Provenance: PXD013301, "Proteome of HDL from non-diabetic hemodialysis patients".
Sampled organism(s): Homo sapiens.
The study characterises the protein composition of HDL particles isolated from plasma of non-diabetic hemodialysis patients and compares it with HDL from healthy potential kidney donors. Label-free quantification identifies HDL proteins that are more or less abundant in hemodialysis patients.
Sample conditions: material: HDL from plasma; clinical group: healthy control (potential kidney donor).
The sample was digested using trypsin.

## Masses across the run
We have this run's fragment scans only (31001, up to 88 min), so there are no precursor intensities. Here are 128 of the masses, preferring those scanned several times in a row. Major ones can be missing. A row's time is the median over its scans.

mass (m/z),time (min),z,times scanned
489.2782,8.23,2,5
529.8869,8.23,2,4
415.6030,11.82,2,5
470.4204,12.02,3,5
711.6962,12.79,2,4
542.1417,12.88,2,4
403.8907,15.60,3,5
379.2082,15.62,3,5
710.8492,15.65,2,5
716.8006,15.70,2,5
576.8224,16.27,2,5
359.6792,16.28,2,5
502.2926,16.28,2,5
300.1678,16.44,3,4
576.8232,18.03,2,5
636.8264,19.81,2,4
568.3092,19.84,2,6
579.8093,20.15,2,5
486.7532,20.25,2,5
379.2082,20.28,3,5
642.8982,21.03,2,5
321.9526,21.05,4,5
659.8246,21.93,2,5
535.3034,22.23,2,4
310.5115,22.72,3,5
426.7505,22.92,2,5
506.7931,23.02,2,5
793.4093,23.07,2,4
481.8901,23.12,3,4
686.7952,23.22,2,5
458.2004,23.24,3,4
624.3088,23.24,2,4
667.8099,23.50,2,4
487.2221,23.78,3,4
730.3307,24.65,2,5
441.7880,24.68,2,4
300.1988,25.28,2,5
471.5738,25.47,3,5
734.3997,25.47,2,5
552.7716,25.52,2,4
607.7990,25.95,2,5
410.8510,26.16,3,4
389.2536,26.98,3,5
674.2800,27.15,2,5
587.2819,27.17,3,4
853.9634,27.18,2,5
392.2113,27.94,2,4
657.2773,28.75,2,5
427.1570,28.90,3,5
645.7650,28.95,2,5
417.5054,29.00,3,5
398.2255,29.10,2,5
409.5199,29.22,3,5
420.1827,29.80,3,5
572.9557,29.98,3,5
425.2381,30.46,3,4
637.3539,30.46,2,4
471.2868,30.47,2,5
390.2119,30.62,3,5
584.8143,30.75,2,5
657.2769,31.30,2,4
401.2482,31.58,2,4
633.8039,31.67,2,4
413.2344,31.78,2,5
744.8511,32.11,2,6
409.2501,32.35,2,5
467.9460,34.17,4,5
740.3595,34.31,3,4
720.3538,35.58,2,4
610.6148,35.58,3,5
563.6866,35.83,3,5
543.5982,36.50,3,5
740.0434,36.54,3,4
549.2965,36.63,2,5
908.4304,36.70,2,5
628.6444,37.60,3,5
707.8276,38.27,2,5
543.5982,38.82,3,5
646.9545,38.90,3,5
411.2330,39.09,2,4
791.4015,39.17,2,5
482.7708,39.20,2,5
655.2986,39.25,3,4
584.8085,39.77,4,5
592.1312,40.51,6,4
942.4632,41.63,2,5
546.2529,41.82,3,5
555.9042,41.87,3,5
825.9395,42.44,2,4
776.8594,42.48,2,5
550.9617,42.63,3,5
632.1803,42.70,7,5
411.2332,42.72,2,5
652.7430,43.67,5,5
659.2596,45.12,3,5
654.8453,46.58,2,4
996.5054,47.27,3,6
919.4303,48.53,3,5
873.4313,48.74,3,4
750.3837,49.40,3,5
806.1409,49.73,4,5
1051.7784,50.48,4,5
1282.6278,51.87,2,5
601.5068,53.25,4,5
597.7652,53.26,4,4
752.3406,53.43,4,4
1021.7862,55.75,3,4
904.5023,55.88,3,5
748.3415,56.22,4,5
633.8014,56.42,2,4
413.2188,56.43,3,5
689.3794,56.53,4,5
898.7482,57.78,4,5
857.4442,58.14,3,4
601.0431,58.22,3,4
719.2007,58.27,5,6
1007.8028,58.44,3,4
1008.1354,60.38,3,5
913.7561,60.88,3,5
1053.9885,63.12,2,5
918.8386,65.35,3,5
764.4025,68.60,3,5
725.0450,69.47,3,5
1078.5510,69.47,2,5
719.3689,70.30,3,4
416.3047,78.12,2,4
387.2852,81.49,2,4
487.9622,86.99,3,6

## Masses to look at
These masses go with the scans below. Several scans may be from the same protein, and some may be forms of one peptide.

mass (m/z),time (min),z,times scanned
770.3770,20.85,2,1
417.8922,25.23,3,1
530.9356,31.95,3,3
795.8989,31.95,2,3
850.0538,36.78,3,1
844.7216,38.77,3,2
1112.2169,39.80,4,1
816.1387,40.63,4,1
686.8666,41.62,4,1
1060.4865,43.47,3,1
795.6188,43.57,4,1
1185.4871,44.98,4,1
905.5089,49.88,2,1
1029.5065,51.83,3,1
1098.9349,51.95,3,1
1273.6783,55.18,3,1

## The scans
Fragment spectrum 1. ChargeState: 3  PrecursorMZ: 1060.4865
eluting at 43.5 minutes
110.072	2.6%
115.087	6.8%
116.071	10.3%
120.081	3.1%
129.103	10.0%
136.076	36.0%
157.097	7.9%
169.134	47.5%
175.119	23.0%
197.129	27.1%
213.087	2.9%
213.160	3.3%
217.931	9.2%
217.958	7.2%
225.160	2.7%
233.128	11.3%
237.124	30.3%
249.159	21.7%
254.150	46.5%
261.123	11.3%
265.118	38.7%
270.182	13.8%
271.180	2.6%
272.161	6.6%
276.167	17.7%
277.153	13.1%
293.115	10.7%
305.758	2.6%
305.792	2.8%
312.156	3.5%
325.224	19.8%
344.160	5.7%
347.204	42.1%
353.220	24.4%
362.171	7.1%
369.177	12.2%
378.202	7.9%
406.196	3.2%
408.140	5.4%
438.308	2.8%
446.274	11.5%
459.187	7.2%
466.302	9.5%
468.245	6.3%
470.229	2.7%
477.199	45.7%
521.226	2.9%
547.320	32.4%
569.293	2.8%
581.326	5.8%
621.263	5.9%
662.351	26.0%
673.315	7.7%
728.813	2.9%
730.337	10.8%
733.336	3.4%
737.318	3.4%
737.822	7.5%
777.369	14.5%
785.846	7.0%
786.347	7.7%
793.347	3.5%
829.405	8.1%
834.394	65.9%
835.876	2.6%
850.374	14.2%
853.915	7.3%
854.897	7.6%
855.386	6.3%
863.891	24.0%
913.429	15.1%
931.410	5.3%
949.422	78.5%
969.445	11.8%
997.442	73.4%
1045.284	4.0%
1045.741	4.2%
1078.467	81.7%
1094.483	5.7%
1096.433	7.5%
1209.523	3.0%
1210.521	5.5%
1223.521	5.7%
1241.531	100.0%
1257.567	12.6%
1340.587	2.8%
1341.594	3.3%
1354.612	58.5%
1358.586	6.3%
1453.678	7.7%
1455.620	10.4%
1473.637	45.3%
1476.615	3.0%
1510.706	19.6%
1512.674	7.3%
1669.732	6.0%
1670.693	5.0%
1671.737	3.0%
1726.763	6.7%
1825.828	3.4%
Peak annotations:
  175.119 y1 +R
  276.167 y2 +T
  347.204 y3 +A
  446.274 y4 +V
  547.320 y5 +T
  662.351 y6 +D
  777.369 y7 +D
  834.394 y8 +G
  949.422 y9 +D
  1078.467 y10 +E
  1241.531 y11 +Y
  621.263 y11++
  1354.612 y12 +L
  1453.678 y13 +V
  1510.706 y14 +G
  853.915 y16++ +PV
  265.118 b2 +TY
  378.202 b3 +I
  793.347 b6 +YDH
  850.374 b7 +G
  997.442 b8 +F
  1094.483 b9 +P
  1257.567 b10 +Y
  1358.586 b11 +T
  1473.637 b12 +D
  737.318 b12++
  785.846 b13++ +P
  1669.732 b14 +V
  1726.763 b15 +G
  863.891 b15++
  1825.828 b16 +V
  913.429 b16++
  931.410 y9-H2O
  1223.521 y11-H2O
  1340.587 b11-H2O
  1455.620 b12-H2O
  854.897 b15-H2O++
  237.124 a2
  969.445 a8
  129.103 internal-VG-CO
  157.097 internal-VG
  169.134 internal-PV-CO
  197.129 internal-PV
  213.087 internal-DP
  213.160 internal-VL
  233.128 internal-PY-CO
  249.159 internal-YI-CO
  254.150 internal-PVG
  261.123 internal-PY
  270.182 internal-GVL
  272.161 internal-TVA
  277.153 internal-YI
  293.115 internal-YE
  312.156 internal-DPV
  344.160 internal-PYT-H2O
  353.220 internal-PVGV
  362.171 internal-PYT
  369.177 internal-DPVG
  406.196 internal-LYE
  408.140 internal-YED
  466.302 internal-PVGVL
  477.199 internal-PYTD
  521.226 internal-LYED
  673.315 internal-PYTDPV
  110.072 imm H
  120.081 imm F
  136.076 imm Y
  786.347 b13++ isotope
  1341.594 b11-H2O isotope
Candidate: TYIYDHGFPYTDPVGVLYEDGDDTVATR
Conf.: 0.99
Source protein: Phosphatidylcholine-sterol acyltransferase (LCAT, P04180)

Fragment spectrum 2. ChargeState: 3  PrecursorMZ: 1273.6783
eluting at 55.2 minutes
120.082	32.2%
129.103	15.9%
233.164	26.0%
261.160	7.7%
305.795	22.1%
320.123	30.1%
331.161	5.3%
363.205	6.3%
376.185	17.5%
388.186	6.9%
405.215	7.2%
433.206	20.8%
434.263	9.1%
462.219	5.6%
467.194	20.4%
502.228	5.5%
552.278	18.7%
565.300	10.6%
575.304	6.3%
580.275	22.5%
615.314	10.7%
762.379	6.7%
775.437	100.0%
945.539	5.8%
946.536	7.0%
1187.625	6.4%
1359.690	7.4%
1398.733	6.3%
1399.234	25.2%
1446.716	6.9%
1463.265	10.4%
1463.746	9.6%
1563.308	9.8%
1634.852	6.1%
Peak annotations:
  434.263 y4
  565.300 y5 +M
  775.437 y7 +PI
  945.539 y9 +GI
  1359.690 y13
  1446.716 y14 +S
  1398.733 y27++
  261.160 b2 +FI
  376.185 b3 +D
  433.206 b4 +G
  580.275 b5 +F
  129.103 y1-H2O
  762.379 b7-H2O
  233.164 a2
  552.278 a5
  320.123 internal-DGF
  120.082 imm F
  946.536 y9 isotope
  1399.234 y27++ isotope
Candidate: FIDGFISLGAPWGGSIKPMLVLASGDNQGIPIMSSIK as its M+2 isotope
Conf.: 0.90
Source protein: Phosphatidylcholine-sterol acyltransferase (LCAT, P04180)

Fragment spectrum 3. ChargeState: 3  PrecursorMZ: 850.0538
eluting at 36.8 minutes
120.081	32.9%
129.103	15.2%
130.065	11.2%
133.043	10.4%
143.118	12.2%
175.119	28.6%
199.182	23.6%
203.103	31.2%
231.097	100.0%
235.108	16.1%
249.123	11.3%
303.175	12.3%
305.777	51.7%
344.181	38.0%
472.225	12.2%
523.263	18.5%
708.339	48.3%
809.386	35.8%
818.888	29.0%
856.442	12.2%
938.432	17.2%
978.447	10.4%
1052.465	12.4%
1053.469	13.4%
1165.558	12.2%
Peak annotations:
  175.119 y1 +R
  303.175 y2 +Q
  523.263 y4 +GY
  708.339 y6 +GQ
  809.386 y7 +T
  938.432 y8 +E
  1052.465 y9 +N
  1165.558 y10 +L
  818.888 y15++
  231.097 b2 +TE
  344.181 b3 +L
  203.103 a2
  235.108 internal-FS
  472.225 internal-PGGIM[+15.9949]
  120.081 imm F
  133.043 imm C(cam)
  1053.469 y9 isotope
Candidate: TELFSSSC[+57.0215]PGGIM[+15.9949]LNETGQGYQR
Conf.: 0.98
Source protein: Apolipoprotein M (APOM, O95445)

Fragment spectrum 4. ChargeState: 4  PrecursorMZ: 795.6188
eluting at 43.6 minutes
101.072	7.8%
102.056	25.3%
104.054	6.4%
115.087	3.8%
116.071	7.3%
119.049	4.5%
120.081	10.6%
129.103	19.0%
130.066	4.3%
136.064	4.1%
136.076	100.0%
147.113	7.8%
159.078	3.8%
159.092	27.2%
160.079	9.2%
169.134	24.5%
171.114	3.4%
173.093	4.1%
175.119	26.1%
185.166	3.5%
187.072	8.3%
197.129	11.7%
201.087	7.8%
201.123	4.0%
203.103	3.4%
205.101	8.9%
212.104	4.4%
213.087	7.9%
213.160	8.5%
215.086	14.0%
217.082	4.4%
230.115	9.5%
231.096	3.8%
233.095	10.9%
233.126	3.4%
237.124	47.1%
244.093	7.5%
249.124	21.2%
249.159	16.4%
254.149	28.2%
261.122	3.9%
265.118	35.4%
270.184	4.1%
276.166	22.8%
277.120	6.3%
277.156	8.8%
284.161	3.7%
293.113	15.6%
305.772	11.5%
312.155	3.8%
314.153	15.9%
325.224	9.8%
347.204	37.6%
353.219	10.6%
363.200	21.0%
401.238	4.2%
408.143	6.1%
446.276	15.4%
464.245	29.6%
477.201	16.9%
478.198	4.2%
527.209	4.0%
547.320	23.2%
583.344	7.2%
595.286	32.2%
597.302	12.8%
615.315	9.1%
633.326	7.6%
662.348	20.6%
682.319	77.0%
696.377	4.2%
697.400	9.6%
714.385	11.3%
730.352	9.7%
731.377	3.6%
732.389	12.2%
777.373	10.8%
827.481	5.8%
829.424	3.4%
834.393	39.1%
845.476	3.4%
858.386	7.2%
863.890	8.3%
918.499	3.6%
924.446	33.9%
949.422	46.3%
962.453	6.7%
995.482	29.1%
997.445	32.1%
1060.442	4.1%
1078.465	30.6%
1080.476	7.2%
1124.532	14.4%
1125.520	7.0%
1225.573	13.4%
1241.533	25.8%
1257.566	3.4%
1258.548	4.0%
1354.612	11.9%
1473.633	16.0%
Same neutral mass as scan 1, in a different charge state and at about the same time. The peaks in common include scan 1's y5, y6, y7, y8, y9, y10, y11 and y12.
Peak annotations:
  175.119 y1 +R
  276.166 y2 +T
  347.204 y3 +A
  446.276 y4 +V
  547.320 y5 +T
  662.348 y6 +D
  777.373 y7 +D
  834.393 y8 +G
  949.422 y9 +D
  1078.465 y10 +E
  1241.533 y11 +Y
  1354.612 y12 +L
  265.118 b2 +TY
  997.445 b8
  1257.566 b10 +PY
  1473.633 b12 +TD
  863.890 b15++ +PVG
  237.124 a2
  254.149 internal-PVG
  270.184 internal-GVL
  312.155 internal-DPV
  353.219 internal-PVGV
  408.143 internal-YED
  477.201 internal-PYTD
  102.056 imm E
  120.081 imm F
  136.076 imm Y
Candidate: TYIYDHGFPYTDPVGVLYEDGDDTVATR
Conf.: 0.99
Source protein: Phosphatidylcholine-sterol acyltransferase (LCAT, P04180)

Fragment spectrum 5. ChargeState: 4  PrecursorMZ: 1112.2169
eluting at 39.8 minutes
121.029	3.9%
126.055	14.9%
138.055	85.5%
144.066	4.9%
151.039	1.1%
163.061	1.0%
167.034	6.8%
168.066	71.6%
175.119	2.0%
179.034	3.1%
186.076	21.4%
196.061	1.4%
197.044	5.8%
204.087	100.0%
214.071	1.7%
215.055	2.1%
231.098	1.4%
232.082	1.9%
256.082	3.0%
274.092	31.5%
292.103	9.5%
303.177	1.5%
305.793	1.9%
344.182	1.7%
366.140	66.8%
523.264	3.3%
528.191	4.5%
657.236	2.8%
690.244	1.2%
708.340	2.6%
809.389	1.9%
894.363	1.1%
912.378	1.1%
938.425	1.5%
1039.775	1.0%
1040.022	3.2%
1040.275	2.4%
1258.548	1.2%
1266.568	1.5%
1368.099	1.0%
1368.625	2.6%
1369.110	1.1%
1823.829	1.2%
Peak annotations:
  175.119 y1 +R
  303.177 y2 +Q
  523.264 y4 +GY
  708.340 y6 +GQ
  809.389 y7 +T
  938.425 y8 +E
  231.098 b2 +TE
  344.182 b3 +L
  912.378 b8
  894.363 b8-H2O
  138.055 HexNAc fragment
  144.066 HexNAc fragment
  168.066 HexNAc-2H2O
  186.076 HexNAc-H2O
  204.087 HexNAc
  274.092 NeuAc-H2O
  292.103 NeuAc
  366.140 HexHexNAc
  528.191 Hex2HexNAc
  657.236 HexHexNAcNeuAc
  1266.568 Y0++
  1368.099 Y1++
Candidate: TELFSSSC[+57.0215]PGGIMLN[+1913.6770]ETGQGYQR
Conf.: 0.90
Source protein: Apolipoprotein M (APOM, O95445)

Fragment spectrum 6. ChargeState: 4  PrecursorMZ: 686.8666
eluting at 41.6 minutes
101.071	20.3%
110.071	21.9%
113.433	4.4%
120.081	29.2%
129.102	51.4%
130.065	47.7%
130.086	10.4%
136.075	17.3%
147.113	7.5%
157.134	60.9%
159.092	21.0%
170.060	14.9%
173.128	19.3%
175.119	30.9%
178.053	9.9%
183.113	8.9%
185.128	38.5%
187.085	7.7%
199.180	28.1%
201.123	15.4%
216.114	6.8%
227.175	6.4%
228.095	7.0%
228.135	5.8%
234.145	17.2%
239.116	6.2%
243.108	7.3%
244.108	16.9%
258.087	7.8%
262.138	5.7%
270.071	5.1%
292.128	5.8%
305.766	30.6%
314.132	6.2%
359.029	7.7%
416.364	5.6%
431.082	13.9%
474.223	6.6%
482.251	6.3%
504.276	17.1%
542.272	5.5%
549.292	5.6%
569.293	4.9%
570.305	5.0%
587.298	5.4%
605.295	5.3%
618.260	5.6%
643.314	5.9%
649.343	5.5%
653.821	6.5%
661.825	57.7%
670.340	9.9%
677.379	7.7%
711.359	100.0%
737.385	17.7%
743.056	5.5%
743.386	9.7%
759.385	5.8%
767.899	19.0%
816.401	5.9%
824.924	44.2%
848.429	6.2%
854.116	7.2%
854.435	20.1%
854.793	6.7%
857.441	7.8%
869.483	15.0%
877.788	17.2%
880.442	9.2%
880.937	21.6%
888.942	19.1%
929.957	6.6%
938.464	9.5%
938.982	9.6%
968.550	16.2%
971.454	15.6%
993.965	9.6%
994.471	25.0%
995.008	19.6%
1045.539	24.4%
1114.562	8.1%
Peak annotations:
  175.119 y1 +R
  504.276 y4 +ETV
  661.825 y11++
  711.359 y12++ +V
  767.899 y13++ +L
  824.924 y14++ +N
  888.942 y15++ +Q
  1045.539 y18++ +TLV
  743.056 y19+++ +H
  854.116 y22+++ +GYL
  877.788 y23+++ +A
  185.128 b2 +LA
  869.483 b8
  968.550 b9 +V
  857.441 b23+++
  759.385 y13-NH3++
  816.401 y14-NH3++
  880.442 y15-NH3++
  929.957 y16-NH3++
  157.134 a2
  173.128 internal-TV-CO
  183.113 internal-TV-H2O
  201.123 internal-TV
  228.135 internal-VQ
  243.108 internal-QN
  292.128 internal-AGY
  101.071 imm Q
  110.071 imm H
  136.075 imm Y
  743.386 y19+++ isotope
Candidate: LAGYLHTLVQNLVNNGYVRDETVR
Conf.: 0.99
Source protein: Phosphatidylcholine-sterol acyltransferase (LCAT, P04180)

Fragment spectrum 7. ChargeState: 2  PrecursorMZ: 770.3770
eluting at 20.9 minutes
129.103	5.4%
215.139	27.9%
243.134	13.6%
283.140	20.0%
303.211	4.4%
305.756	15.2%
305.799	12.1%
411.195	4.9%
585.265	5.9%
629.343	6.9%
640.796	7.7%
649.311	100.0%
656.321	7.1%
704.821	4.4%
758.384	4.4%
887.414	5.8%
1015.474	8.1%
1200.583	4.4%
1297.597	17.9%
Peak annotations:
  303.211 y2 +RK
  629.343 y4 +YY
  758.384 y5 +E
  887.414 y6 +E
  1015.474 y7 +Q
  1200.583 y9 +GQ
  1297.597 y10 +P
  649.311 y10++
  243.134 b2 +LE
  129.103 y1-H2O
  640.796 y10-NH3++
  704.821 y11-H2O++
  215.139 a2
  283.140 internal-PGQ
  411.195 internal-PGQQ
Candidate: LEPGQQEEYYRK
Conf.: 0.99
Source protein: Phosphatidylcholine-sterol acyltransferase (LCAT, P04180)

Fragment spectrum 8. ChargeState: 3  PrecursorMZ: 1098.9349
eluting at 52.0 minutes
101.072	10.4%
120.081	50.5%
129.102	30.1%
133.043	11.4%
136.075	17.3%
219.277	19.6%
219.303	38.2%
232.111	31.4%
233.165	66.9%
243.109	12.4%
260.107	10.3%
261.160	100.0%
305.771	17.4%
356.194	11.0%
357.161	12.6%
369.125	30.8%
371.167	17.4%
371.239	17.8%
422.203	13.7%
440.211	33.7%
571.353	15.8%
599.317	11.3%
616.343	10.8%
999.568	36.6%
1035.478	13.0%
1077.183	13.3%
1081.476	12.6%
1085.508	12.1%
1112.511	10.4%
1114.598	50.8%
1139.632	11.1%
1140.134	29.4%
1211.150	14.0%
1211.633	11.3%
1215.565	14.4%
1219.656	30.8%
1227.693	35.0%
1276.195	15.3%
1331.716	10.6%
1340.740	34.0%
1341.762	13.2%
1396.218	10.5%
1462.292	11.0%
Peak annotations:
  371.239 y3 +PVR
  571.353 y5 +TV
  999.568 y9
  1114.598 y10 +N[+0.9840]
  1227.693 y11 +L
  1139.632 y21++
  1219.656 y22++ +C[+57.0215]
  1276.195 y23++ +I
  261.160 b2 +FL
  616.343 b5 +LNQ
  1211.150 y22-NH3++
  1331.716 y24-NH3++
  599.317 b5-NH3
  233.165 a2
  243.109 internal-NQ
  356.194 internal-LNQ
  357.161 internal-C[+57.0215]PV
  371.167 internal-NQQ
  101.072 imm Q
  120.081 imm F
  133.043 imm C(cam)
  136.075 imm Y
  1140.134 y21++ isotope
Candidate: FLLNQQIC[+57.0215]PVLYHAGTVLLN[+0.9840]SLLDTVPVR
Conf.: 0.90
Source protein: Phospholipid transfer protein (PLTP, P55058)

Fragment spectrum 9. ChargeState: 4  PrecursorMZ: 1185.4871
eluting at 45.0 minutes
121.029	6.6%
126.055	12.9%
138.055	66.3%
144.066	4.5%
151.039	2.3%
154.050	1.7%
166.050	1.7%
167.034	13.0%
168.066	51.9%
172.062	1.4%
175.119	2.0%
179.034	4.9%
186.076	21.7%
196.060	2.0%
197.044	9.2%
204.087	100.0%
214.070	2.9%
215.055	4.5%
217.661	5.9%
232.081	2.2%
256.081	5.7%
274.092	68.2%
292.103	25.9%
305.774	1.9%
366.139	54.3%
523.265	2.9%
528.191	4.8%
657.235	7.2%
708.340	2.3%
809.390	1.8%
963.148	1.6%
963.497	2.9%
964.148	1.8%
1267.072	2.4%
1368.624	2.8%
Peak annotations: none
Candidate: unassigned

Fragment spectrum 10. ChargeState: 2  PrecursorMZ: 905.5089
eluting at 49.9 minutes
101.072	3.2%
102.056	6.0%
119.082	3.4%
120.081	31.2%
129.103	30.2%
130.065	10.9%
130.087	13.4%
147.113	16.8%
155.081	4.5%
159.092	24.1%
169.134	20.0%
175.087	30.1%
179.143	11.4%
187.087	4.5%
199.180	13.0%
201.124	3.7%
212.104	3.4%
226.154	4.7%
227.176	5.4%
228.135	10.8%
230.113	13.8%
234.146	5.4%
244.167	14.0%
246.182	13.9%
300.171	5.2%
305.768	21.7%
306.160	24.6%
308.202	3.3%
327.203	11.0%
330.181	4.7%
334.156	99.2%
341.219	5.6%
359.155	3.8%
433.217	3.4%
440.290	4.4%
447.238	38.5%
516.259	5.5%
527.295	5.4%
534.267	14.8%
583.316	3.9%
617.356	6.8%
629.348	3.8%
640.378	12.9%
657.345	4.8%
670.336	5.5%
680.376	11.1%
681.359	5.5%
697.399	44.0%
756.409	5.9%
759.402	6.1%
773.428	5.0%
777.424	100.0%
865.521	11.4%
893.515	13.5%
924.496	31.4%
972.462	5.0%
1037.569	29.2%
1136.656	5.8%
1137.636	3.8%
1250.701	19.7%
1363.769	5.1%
Peak annotations:
  147.113 y1 +K
  244.167 y2 +P
  583.316 y5 +HTT
  680.376 y6 +P
  777.424 y7 +P
  924.496 y8 +F
  1037.569 y9 +L
  1136.656 y10 +V
  1250.701 y11 +N
  1363.769 y12 +L
  334.156 b2 +FW
  447.238 b3 +L
  773.428 b6 +LNV
  129.103 y1-H2O
  130.087 y1-NH3
  226.154 y2-H2O
  327.203 y3-H2O
  759.402 y7-H2O
  657.345 b5-NH3
  756.409 b6-NH3
  306.160 a2
  199.180 internal-LL-CO
  227.176 internal-LL
  228.135 internal-LN
  300.171 internal-WL
  341.219 internal-LLN
  433.217 internal-PPHT
  440.290 internal-LLNV
  527.295 internal-WLLN
  534.267 internal-PPHTT
  120.081 imm F
  159.092 imm W
Candidate: FWLLNVLFPPHTTPK
Conf.: 0.99
Source protein: Phosphatidylcholine-sterol acyltransferase (LCAT, P04180)

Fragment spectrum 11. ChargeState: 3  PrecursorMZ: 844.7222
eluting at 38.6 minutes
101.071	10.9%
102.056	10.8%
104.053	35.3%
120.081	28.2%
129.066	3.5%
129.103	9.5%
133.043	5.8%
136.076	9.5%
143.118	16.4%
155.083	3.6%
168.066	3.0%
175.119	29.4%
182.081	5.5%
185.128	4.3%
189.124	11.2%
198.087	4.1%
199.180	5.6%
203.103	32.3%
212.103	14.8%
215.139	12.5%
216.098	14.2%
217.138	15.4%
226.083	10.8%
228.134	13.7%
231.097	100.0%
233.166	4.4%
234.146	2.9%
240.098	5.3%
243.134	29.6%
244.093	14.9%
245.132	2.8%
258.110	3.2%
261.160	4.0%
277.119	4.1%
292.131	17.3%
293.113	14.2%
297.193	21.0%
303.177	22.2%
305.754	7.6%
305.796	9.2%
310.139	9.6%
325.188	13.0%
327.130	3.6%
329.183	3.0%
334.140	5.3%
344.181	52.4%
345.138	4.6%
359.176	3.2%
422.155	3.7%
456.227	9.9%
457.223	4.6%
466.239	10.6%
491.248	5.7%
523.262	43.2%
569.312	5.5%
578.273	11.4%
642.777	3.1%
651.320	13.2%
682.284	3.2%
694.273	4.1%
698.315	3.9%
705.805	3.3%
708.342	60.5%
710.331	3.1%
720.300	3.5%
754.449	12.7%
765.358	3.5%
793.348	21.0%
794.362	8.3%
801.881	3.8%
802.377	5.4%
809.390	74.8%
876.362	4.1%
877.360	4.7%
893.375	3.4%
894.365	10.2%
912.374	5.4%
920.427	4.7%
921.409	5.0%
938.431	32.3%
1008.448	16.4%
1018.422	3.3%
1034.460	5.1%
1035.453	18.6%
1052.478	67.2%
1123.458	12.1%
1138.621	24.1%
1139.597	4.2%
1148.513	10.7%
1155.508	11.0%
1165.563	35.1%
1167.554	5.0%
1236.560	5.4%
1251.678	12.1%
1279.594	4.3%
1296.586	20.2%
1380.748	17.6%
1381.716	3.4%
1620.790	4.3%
Compared with scan 3, the neutral mass is about 15.99 Da lighter. The peaks in common include that scan's y1, y2, y4, y6, y7, y8, y9 and y10.
Peak annotations:
  175.119 y1 +R
  303.177 y2 +Q
  466.239 y3 +Y
  523.262 y4 +G
  651.320 y5 +Q
  708.342 y6 +G
  809.390 y7 +T
  938.431 y8 +E
  1052.478 y9 +N
  1165.563 y10 +L
  1296.586 y11 +M
  1620.790 y15
  231.097 b2 +TE
  344.181 b3 +L
  491.248 b4 +F
  578.273 b5 +S
  912.374 b8 +SSC[+57.0215]
  1123.458 b11 +PGG
  1236.560 b12 +I
  920.427 y8-H2O
  921.409 y8-NH3
  1034.460 y9-H2O
  1035.453 y9-NH3
  801.881 y15-H2O++
  802.377 y15-NH3++
  894.365 b8-H2O
  203.103 a2
  155.083 internal-PG
  212.103 internal-PGG
  215.139 internal-EL-CO
  216.098 internal-NE-CO
  217.138 internal-IM-CO
  226.083 internal-NE-H2O
  228.134 internal-LN
  233.166 internal-LF-CO
  243.134 internal-EL
  244.093 internal-NE
  245.132 internal-IM
  261.160 internal-LF
  292.131 internal-YQ
  325.188 internal-PGGI
  327.130 internal-NET-H2O
  345.138 internal-NET
  359.176 internal-MLN
  456.227 internal-PGGIM
  569.312 internal-PGGIML
  101.071 imm Q
  102.056 imm E
  104.053 imm M
  120.081 imm F
  133.043 imm C(cam)
  136.076 imm Y
Candidate: TELFSSSC[+57.0215]PGGIMLNETGQGYQR
Conf.: 0.99
Source protein: Apolipoprotein M (APOM, O95445)

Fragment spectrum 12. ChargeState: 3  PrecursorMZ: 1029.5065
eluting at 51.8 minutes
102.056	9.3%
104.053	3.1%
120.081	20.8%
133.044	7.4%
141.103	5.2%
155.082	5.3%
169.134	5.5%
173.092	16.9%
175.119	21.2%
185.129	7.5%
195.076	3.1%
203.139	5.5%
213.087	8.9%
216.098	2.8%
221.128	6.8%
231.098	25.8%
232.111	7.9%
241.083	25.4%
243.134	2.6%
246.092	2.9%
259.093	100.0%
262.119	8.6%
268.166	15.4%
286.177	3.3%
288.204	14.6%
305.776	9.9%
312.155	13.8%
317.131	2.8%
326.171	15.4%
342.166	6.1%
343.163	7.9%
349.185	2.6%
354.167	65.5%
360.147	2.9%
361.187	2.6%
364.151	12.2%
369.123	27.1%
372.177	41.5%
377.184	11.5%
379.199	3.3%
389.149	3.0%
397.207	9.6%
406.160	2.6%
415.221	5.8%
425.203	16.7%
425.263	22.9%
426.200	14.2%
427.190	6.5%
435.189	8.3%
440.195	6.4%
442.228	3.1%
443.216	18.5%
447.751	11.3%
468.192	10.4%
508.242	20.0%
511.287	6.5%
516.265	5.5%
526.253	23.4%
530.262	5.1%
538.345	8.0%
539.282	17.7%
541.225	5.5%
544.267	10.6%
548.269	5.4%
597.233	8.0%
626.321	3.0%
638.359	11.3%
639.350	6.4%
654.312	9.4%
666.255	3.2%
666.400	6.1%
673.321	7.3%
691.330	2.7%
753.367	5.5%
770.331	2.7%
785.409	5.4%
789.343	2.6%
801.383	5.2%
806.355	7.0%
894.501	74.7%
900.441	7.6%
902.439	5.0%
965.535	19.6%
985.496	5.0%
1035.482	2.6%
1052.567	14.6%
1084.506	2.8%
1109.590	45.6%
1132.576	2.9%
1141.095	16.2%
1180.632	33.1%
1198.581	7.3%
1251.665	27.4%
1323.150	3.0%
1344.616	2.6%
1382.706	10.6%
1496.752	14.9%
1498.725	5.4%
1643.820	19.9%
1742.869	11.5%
Peak annotations:
  175.119 y1 +R
  288.204 y2 +L
  425.263 y3 +H
  538.345 y4 +L
  666.400 y5 +Q
  894.501 y7 +PM
  447.751 y7++
  965.535 y8 +A
  1052.567 y9 +S
  1109.590 y10 +G
  1180.632 y11 +A
  1251.665 y12 +A
  1382.706 y13 +M
  1496.752 y14 +N
  1643.820 y15 +F
  1742.869 y16 +V
  985.496 y18++ +NI
  1141.095 y21++ +PVD
  1198.581 y22++ +D
  259.093 b2 +EE
  372.177 b3 +L
  443.216 b4 +A
  544.267 b5 +T
  691.330 b6 +F
  806.355 b7 +D
  1344.616 b12
  1132.576 y21-NH3++
  241.083 b2-H2O
  354.167 b3-H2O
  425.203 b4-H2O
  526.253 b5-H2O
  673.321 b6-H2O
  102.056 a1
  231.098 a2
  415.221 a4
  516.265 a5
  155.082 internal-AT-H2O
  173.092 internal-AT
  185.129 internal-LA
  213.087 internal-DP
  216.098 internal-AGS
  243.134 internal-EL
  246.092 internal-NM
  262.119 internal-FN
  268.166 internal-LAT-H2O
  286.177 internal-LAT
  312.155 internal-DPV
  317.131 internal-NMA
  343.163 internal-DNI
  361.187 internal-VFN
  364.151 internal-TFD
  426.200 internal-PVDN
  435.189 internal-ATFD
  442.228 internal-VDNI
  539.282 internal-PVDNI
  104.053 imm M
  120.081 imm F
Candidate: EELATFDPVDNIVFNMAAGSAPMQLHLR
Conf.: 0.99
Source protein: Apolipoprotein M (APOM, O95445)

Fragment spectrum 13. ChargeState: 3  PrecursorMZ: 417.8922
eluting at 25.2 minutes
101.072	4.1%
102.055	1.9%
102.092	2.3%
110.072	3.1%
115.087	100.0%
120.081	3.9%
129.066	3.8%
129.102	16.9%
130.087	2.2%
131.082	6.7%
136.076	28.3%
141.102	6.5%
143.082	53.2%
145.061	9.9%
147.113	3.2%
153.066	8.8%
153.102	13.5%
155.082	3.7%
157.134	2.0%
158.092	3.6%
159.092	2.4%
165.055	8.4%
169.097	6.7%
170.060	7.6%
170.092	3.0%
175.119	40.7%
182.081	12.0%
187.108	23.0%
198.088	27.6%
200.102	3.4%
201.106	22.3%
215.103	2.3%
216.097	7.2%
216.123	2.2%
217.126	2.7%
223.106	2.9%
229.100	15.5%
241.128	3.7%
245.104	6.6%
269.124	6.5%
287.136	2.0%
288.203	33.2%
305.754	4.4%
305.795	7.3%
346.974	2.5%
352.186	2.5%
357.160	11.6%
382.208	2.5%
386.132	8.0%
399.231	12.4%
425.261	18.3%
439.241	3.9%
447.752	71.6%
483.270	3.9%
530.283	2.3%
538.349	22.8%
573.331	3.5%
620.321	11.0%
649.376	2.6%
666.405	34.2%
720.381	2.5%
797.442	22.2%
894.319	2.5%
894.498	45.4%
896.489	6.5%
Relative to scan 12, this peptide measures about 1834.84 Da lighter. Shared peaks include that scan's y1, y2, y3, y4, y5, y7 and y7++.
Peak annotations:
  175.119 y1 +R
  288.203 y2 +L
  425.261 y3 +H
  538.349 y4 +L
  666.405 y5 +Q
  797.442 y6 +M
  399.231 y6++
  894.498 y7 +P
  447.752 y7++
  483.270 y8++ +A
  143.082 b2 +AA
  200.102 b3 +G
  287.136 b4 +S
  158.092 y1-NH3
  649.376 y5-NH3
  439.241 y7-NH3++
  269.124 b4-H2O
  530.283 b11-H2O++
  115.087 a2
  129.066 internal-AG
  141.102 internal-AP-CO
  145.061 internal-GS
  169.097 internal-AP
  198.088 internal-AGS-H2O
  201.106 internal-PM-CO
  216.097 internal-AGS
  229.100 internal-PM
  357.160 internal-PMQ
  720.381 internal-PMQLHL
  101.072 imm Q
  110.072 imm H
Candidate: AAGSAPMQLHLR
Conf.: 0.99
Source protein: Apolipoprotein M (APOM, O95445)

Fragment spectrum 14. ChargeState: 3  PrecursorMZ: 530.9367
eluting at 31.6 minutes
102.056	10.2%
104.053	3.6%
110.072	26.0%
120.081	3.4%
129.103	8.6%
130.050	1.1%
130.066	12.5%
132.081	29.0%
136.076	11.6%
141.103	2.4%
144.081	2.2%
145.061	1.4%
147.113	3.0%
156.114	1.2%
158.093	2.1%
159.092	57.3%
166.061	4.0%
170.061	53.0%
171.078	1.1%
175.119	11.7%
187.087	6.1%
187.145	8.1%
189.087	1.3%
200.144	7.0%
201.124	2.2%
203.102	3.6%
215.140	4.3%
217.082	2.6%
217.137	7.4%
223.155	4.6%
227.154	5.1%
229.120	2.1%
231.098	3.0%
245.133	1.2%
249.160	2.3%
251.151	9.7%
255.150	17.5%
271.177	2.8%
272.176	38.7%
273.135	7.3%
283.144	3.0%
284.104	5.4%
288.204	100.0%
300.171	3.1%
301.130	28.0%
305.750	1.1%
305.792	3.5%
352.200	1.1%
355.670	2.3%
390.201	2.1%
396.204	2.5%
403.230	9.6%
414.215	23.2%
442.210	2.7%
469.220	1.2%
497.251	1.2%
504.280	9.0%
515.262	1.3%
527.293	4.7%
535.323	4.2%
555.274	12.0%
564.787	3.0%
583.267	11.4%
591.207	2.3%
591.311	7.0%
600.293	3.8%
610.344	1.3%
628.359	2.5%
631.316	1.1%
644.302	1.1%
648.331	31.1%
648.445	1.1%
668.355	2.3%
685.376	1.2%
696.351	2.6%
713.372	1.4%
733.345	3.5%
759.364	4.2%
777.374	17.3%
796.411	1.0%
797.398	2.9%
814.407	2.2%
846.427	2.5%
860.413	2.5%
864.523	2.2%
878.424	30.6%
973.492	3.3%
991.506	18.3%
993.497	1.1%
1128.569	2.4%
Peak annotations:
  175.119 y1 +R
  288.204 y2 +L
  403.230 y3 +D
  504.280 y4 +T
  591.311 y5 +S
  648.331 y6 +G
  777.374 y7 +E
  878.424 y8 +T
  991.506 y9 +L
  1128.569 y10 +H
  564.787 y10++
  300.171 b2 +WI
  600.293 b4 +YH
  713.372 b5 +L
  158.093 y1-NH3
  271.177 y2-NH3
  759.364 y7-H2O
  860.413 y8-H2O
  973.492 y9-H2O
  796.411 b6-H2O
  272.176 a2
  145.061 internal-GS
  171.078 internal-ST-H2O
  187.145 internal-LT-CO
  189.087 internal-ST
  201.124 internal-DL-CO
  203.102 internal-TE-CO
  215.140 internal-LT
  217.082 internal-TD
  223.155 internal-HL-CO
  229.120 internal-DL
  231.098 internal-TE
  251.151 internal-HL
  273.135 internal-YH-CO
  301.130 internal-YH
  352.200 internal-HLT
  414.215 internal-IYH
  515.262 internal-YHLT
  102.056 imm E
  110.072 imm H
  136.076 imm Y
  159.092 imm W
Candidate: WIYHLTEGSTDLR
Conf.: 0.99
Source protein: Apolipoprotein M (APOM, O95445)

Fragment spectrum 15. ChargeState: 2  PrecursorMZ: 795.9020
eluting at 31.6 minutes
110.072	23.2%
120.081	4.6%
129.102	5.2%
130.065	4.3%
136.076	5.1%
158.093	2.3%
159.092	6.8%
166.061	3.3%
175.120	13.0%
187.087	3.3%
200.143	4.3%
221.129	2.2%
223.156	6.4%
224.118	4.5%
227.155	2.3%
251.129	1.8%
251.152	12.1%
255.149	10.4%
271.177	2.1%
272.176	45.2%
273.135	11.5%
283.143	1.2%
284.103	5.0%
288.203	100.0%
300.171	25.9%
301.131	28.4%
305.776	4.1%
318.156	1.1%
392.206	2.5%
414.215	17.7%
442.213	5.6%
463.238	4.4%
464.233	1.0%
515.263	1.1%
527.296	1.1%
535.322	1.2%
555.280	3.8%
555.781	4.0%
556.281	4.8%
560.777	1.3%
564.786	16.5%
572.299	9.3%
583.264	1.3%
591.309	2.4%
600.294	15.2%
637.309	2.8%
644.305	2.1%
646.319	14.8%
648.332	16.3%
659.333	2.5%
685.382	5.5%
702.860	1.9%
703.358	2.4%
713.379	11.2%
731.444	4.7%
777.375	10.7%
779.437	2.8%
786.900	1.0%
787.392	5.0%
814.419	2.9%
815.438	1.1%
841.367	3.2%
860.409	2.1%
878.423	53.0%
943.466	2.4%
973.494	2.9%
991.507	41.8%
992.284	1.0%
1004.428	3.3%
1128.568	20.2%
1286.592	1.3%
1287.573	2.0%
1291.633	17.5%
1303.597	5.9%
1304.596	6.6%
The same neutral mass as scan 14, in a different charge state and at about the same time. Recurring here: scan 14's y2, y5, y6, y7, y8, y9, y10 and y10++.
Peak annotations:
  175.120 y1 +R
  288.203 y2 +L
  591.309 y5 +STD
  648.332 y6 +G
  777.375 y7 +E
  878.423 y8 +T
  991.507 y9 +L
  1128.568 y10 +H
  564.786 y10++
  1291.633 y11 +Y
  646.319 y11++
  702.860 y12++ +I
  300.171 b2 +WI
  463.238 b3 +Y
  600.294 b4 +H
  713.379 b5 +L
  814.419 b6 +T
  943.466 b7 +E
  1303.597 b11
  158.093 y1-NH3
  271.177 y2-NH3
  860.409 y8-H2O
  973.494 y9-H2O
  555.781 y10-H2O++
  637.309 y11-H2O++
  272.176 a2
  572.299 a4
  685.382 a5
  786.900 prec-H2O++
  787.392 prec-NH3++
  223.156 internal-HL-CO
  251.152 internal-HL
  273.135 internal-YH-CO
  301.131 internal-YH
  414.215 internal-IYH
  515.263 internal-YHLT
  527.296 internal-IYHL
  110.072 imm H
  136.076 imm Y
  159.092 imm W
  556.281 y10-H2O++ isotope
  703.358 y12++ isotope
  1304.596 b11 isotope
Candidate: WIYHLTEGSTDLR
Conf.: 0.99
Source protein: Apolipoprotein M (APOM, O95445)

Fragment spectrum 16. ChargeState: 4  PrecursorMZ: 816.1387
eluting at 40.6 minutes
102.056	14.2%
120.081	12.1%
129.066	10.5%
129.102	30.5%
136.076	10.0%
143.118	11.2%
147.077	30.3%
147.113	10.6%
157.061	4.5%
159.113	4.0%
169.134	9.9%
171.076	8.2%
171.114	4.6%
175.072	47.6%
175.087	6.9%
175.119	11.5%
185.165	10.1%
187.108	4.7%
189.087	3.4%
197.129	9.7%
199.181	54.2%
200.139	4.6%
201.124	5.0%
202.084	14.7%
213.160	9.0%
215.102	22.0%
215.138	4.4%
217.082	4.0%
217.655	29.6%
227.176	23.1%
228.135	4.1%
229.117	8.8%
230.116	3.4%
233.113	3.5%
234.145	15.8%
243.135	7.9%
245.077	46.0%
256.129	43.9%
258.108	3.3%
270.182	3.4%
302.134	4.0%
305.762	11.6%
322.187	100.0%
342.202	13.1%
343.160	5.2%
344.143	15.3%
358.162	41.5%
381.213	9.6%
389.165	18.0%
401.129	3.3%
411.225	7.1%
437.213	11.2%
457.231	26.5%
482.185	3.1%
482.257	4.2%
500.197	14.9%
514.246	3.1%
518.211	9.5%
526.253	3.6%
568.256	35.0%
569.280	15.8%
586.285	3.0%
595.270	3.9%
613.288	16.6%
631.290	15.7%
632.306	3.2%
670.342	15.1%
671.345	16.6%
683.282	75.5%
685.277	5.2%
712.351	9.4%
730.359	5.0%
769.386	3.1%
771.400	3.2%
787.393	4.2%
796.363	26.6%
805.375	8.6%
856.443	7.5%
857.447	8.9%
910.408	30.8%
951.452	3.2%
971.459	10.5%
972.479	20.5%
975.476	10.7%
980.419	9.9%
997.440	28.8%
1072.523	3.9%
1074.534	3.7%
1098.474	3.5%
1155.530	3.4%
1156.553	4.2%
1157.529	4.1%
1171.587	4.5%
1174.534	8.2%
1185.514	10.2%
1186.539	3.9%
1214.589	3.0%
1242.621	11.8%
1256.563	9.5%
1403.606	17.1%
Peak annotations: none
Candidate: not identified

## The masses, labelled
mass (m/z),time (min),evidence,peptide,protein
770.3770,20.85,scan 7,LEPGQQEEYYRK,LCAT
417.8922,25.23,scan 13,AAGSAPMQLHLR,APOM
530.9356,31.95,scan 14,WIYHLTEGSTDLR,APOM
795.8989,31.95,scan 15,WIYHLTEGSTDLR,APOM
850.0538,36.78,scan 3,TELFSSSC[+57.0215]PGGIM[+15.9949]LNETGQGYQR,APOM
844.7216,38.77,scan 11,TELFSSSC[+57.0215]PGGIMLNETGQGYQR,APOM
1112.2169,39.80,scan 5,TELFSSSC[+57.0215]PGGIMLN[+1913.6770]ETGQGYQR,APOM
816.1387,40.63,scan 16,no label,-
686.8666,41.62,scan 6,LAGYLHTLVQNLVNNGYVRDETVR,LCAT
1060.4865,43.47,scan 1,TYIYDHGFPYTDPVGVLYEDGDDTVATR,LCAT
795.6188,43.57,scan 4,TYIYDHGFPYTDPVGVLYEDGDDTVATR,LCAT
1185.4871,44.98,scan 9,no label,-
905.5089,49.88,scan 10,FWLLNVLFPPHTTPK,LCAT
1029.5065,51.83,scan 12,EELATFDPVDNIVFNMAAGSAPMQLHLR,APOM
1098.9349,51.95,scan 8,FLLNQQIC[+57.0215]PVLYHAGTVLLN[+0.9840]SLLDTVPVR,PLTP
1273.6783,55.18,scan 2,FIDGFISLGAPWGGSIKPMLVLASGDNQGIPIMSSIK as its M+2 isotope,LCAT

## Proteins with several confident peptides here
- Scans 1, 2, 4, 6, 7 and 10: 5 peptides of Phosphatidylcholine-sterol acyltransferase (LCAT, P04180). These scans cover residues 25-39, 141-164, 172-183, 226-262 and 348-375 of its 440 residues.
- Scans 3, 5, 11, 12, 13, 14 and 15: 4 peptides of Apolipoprotein M (APOM, O95445). These scans cover residues 58-85, 100-112 and 121-143 of its 188 residues.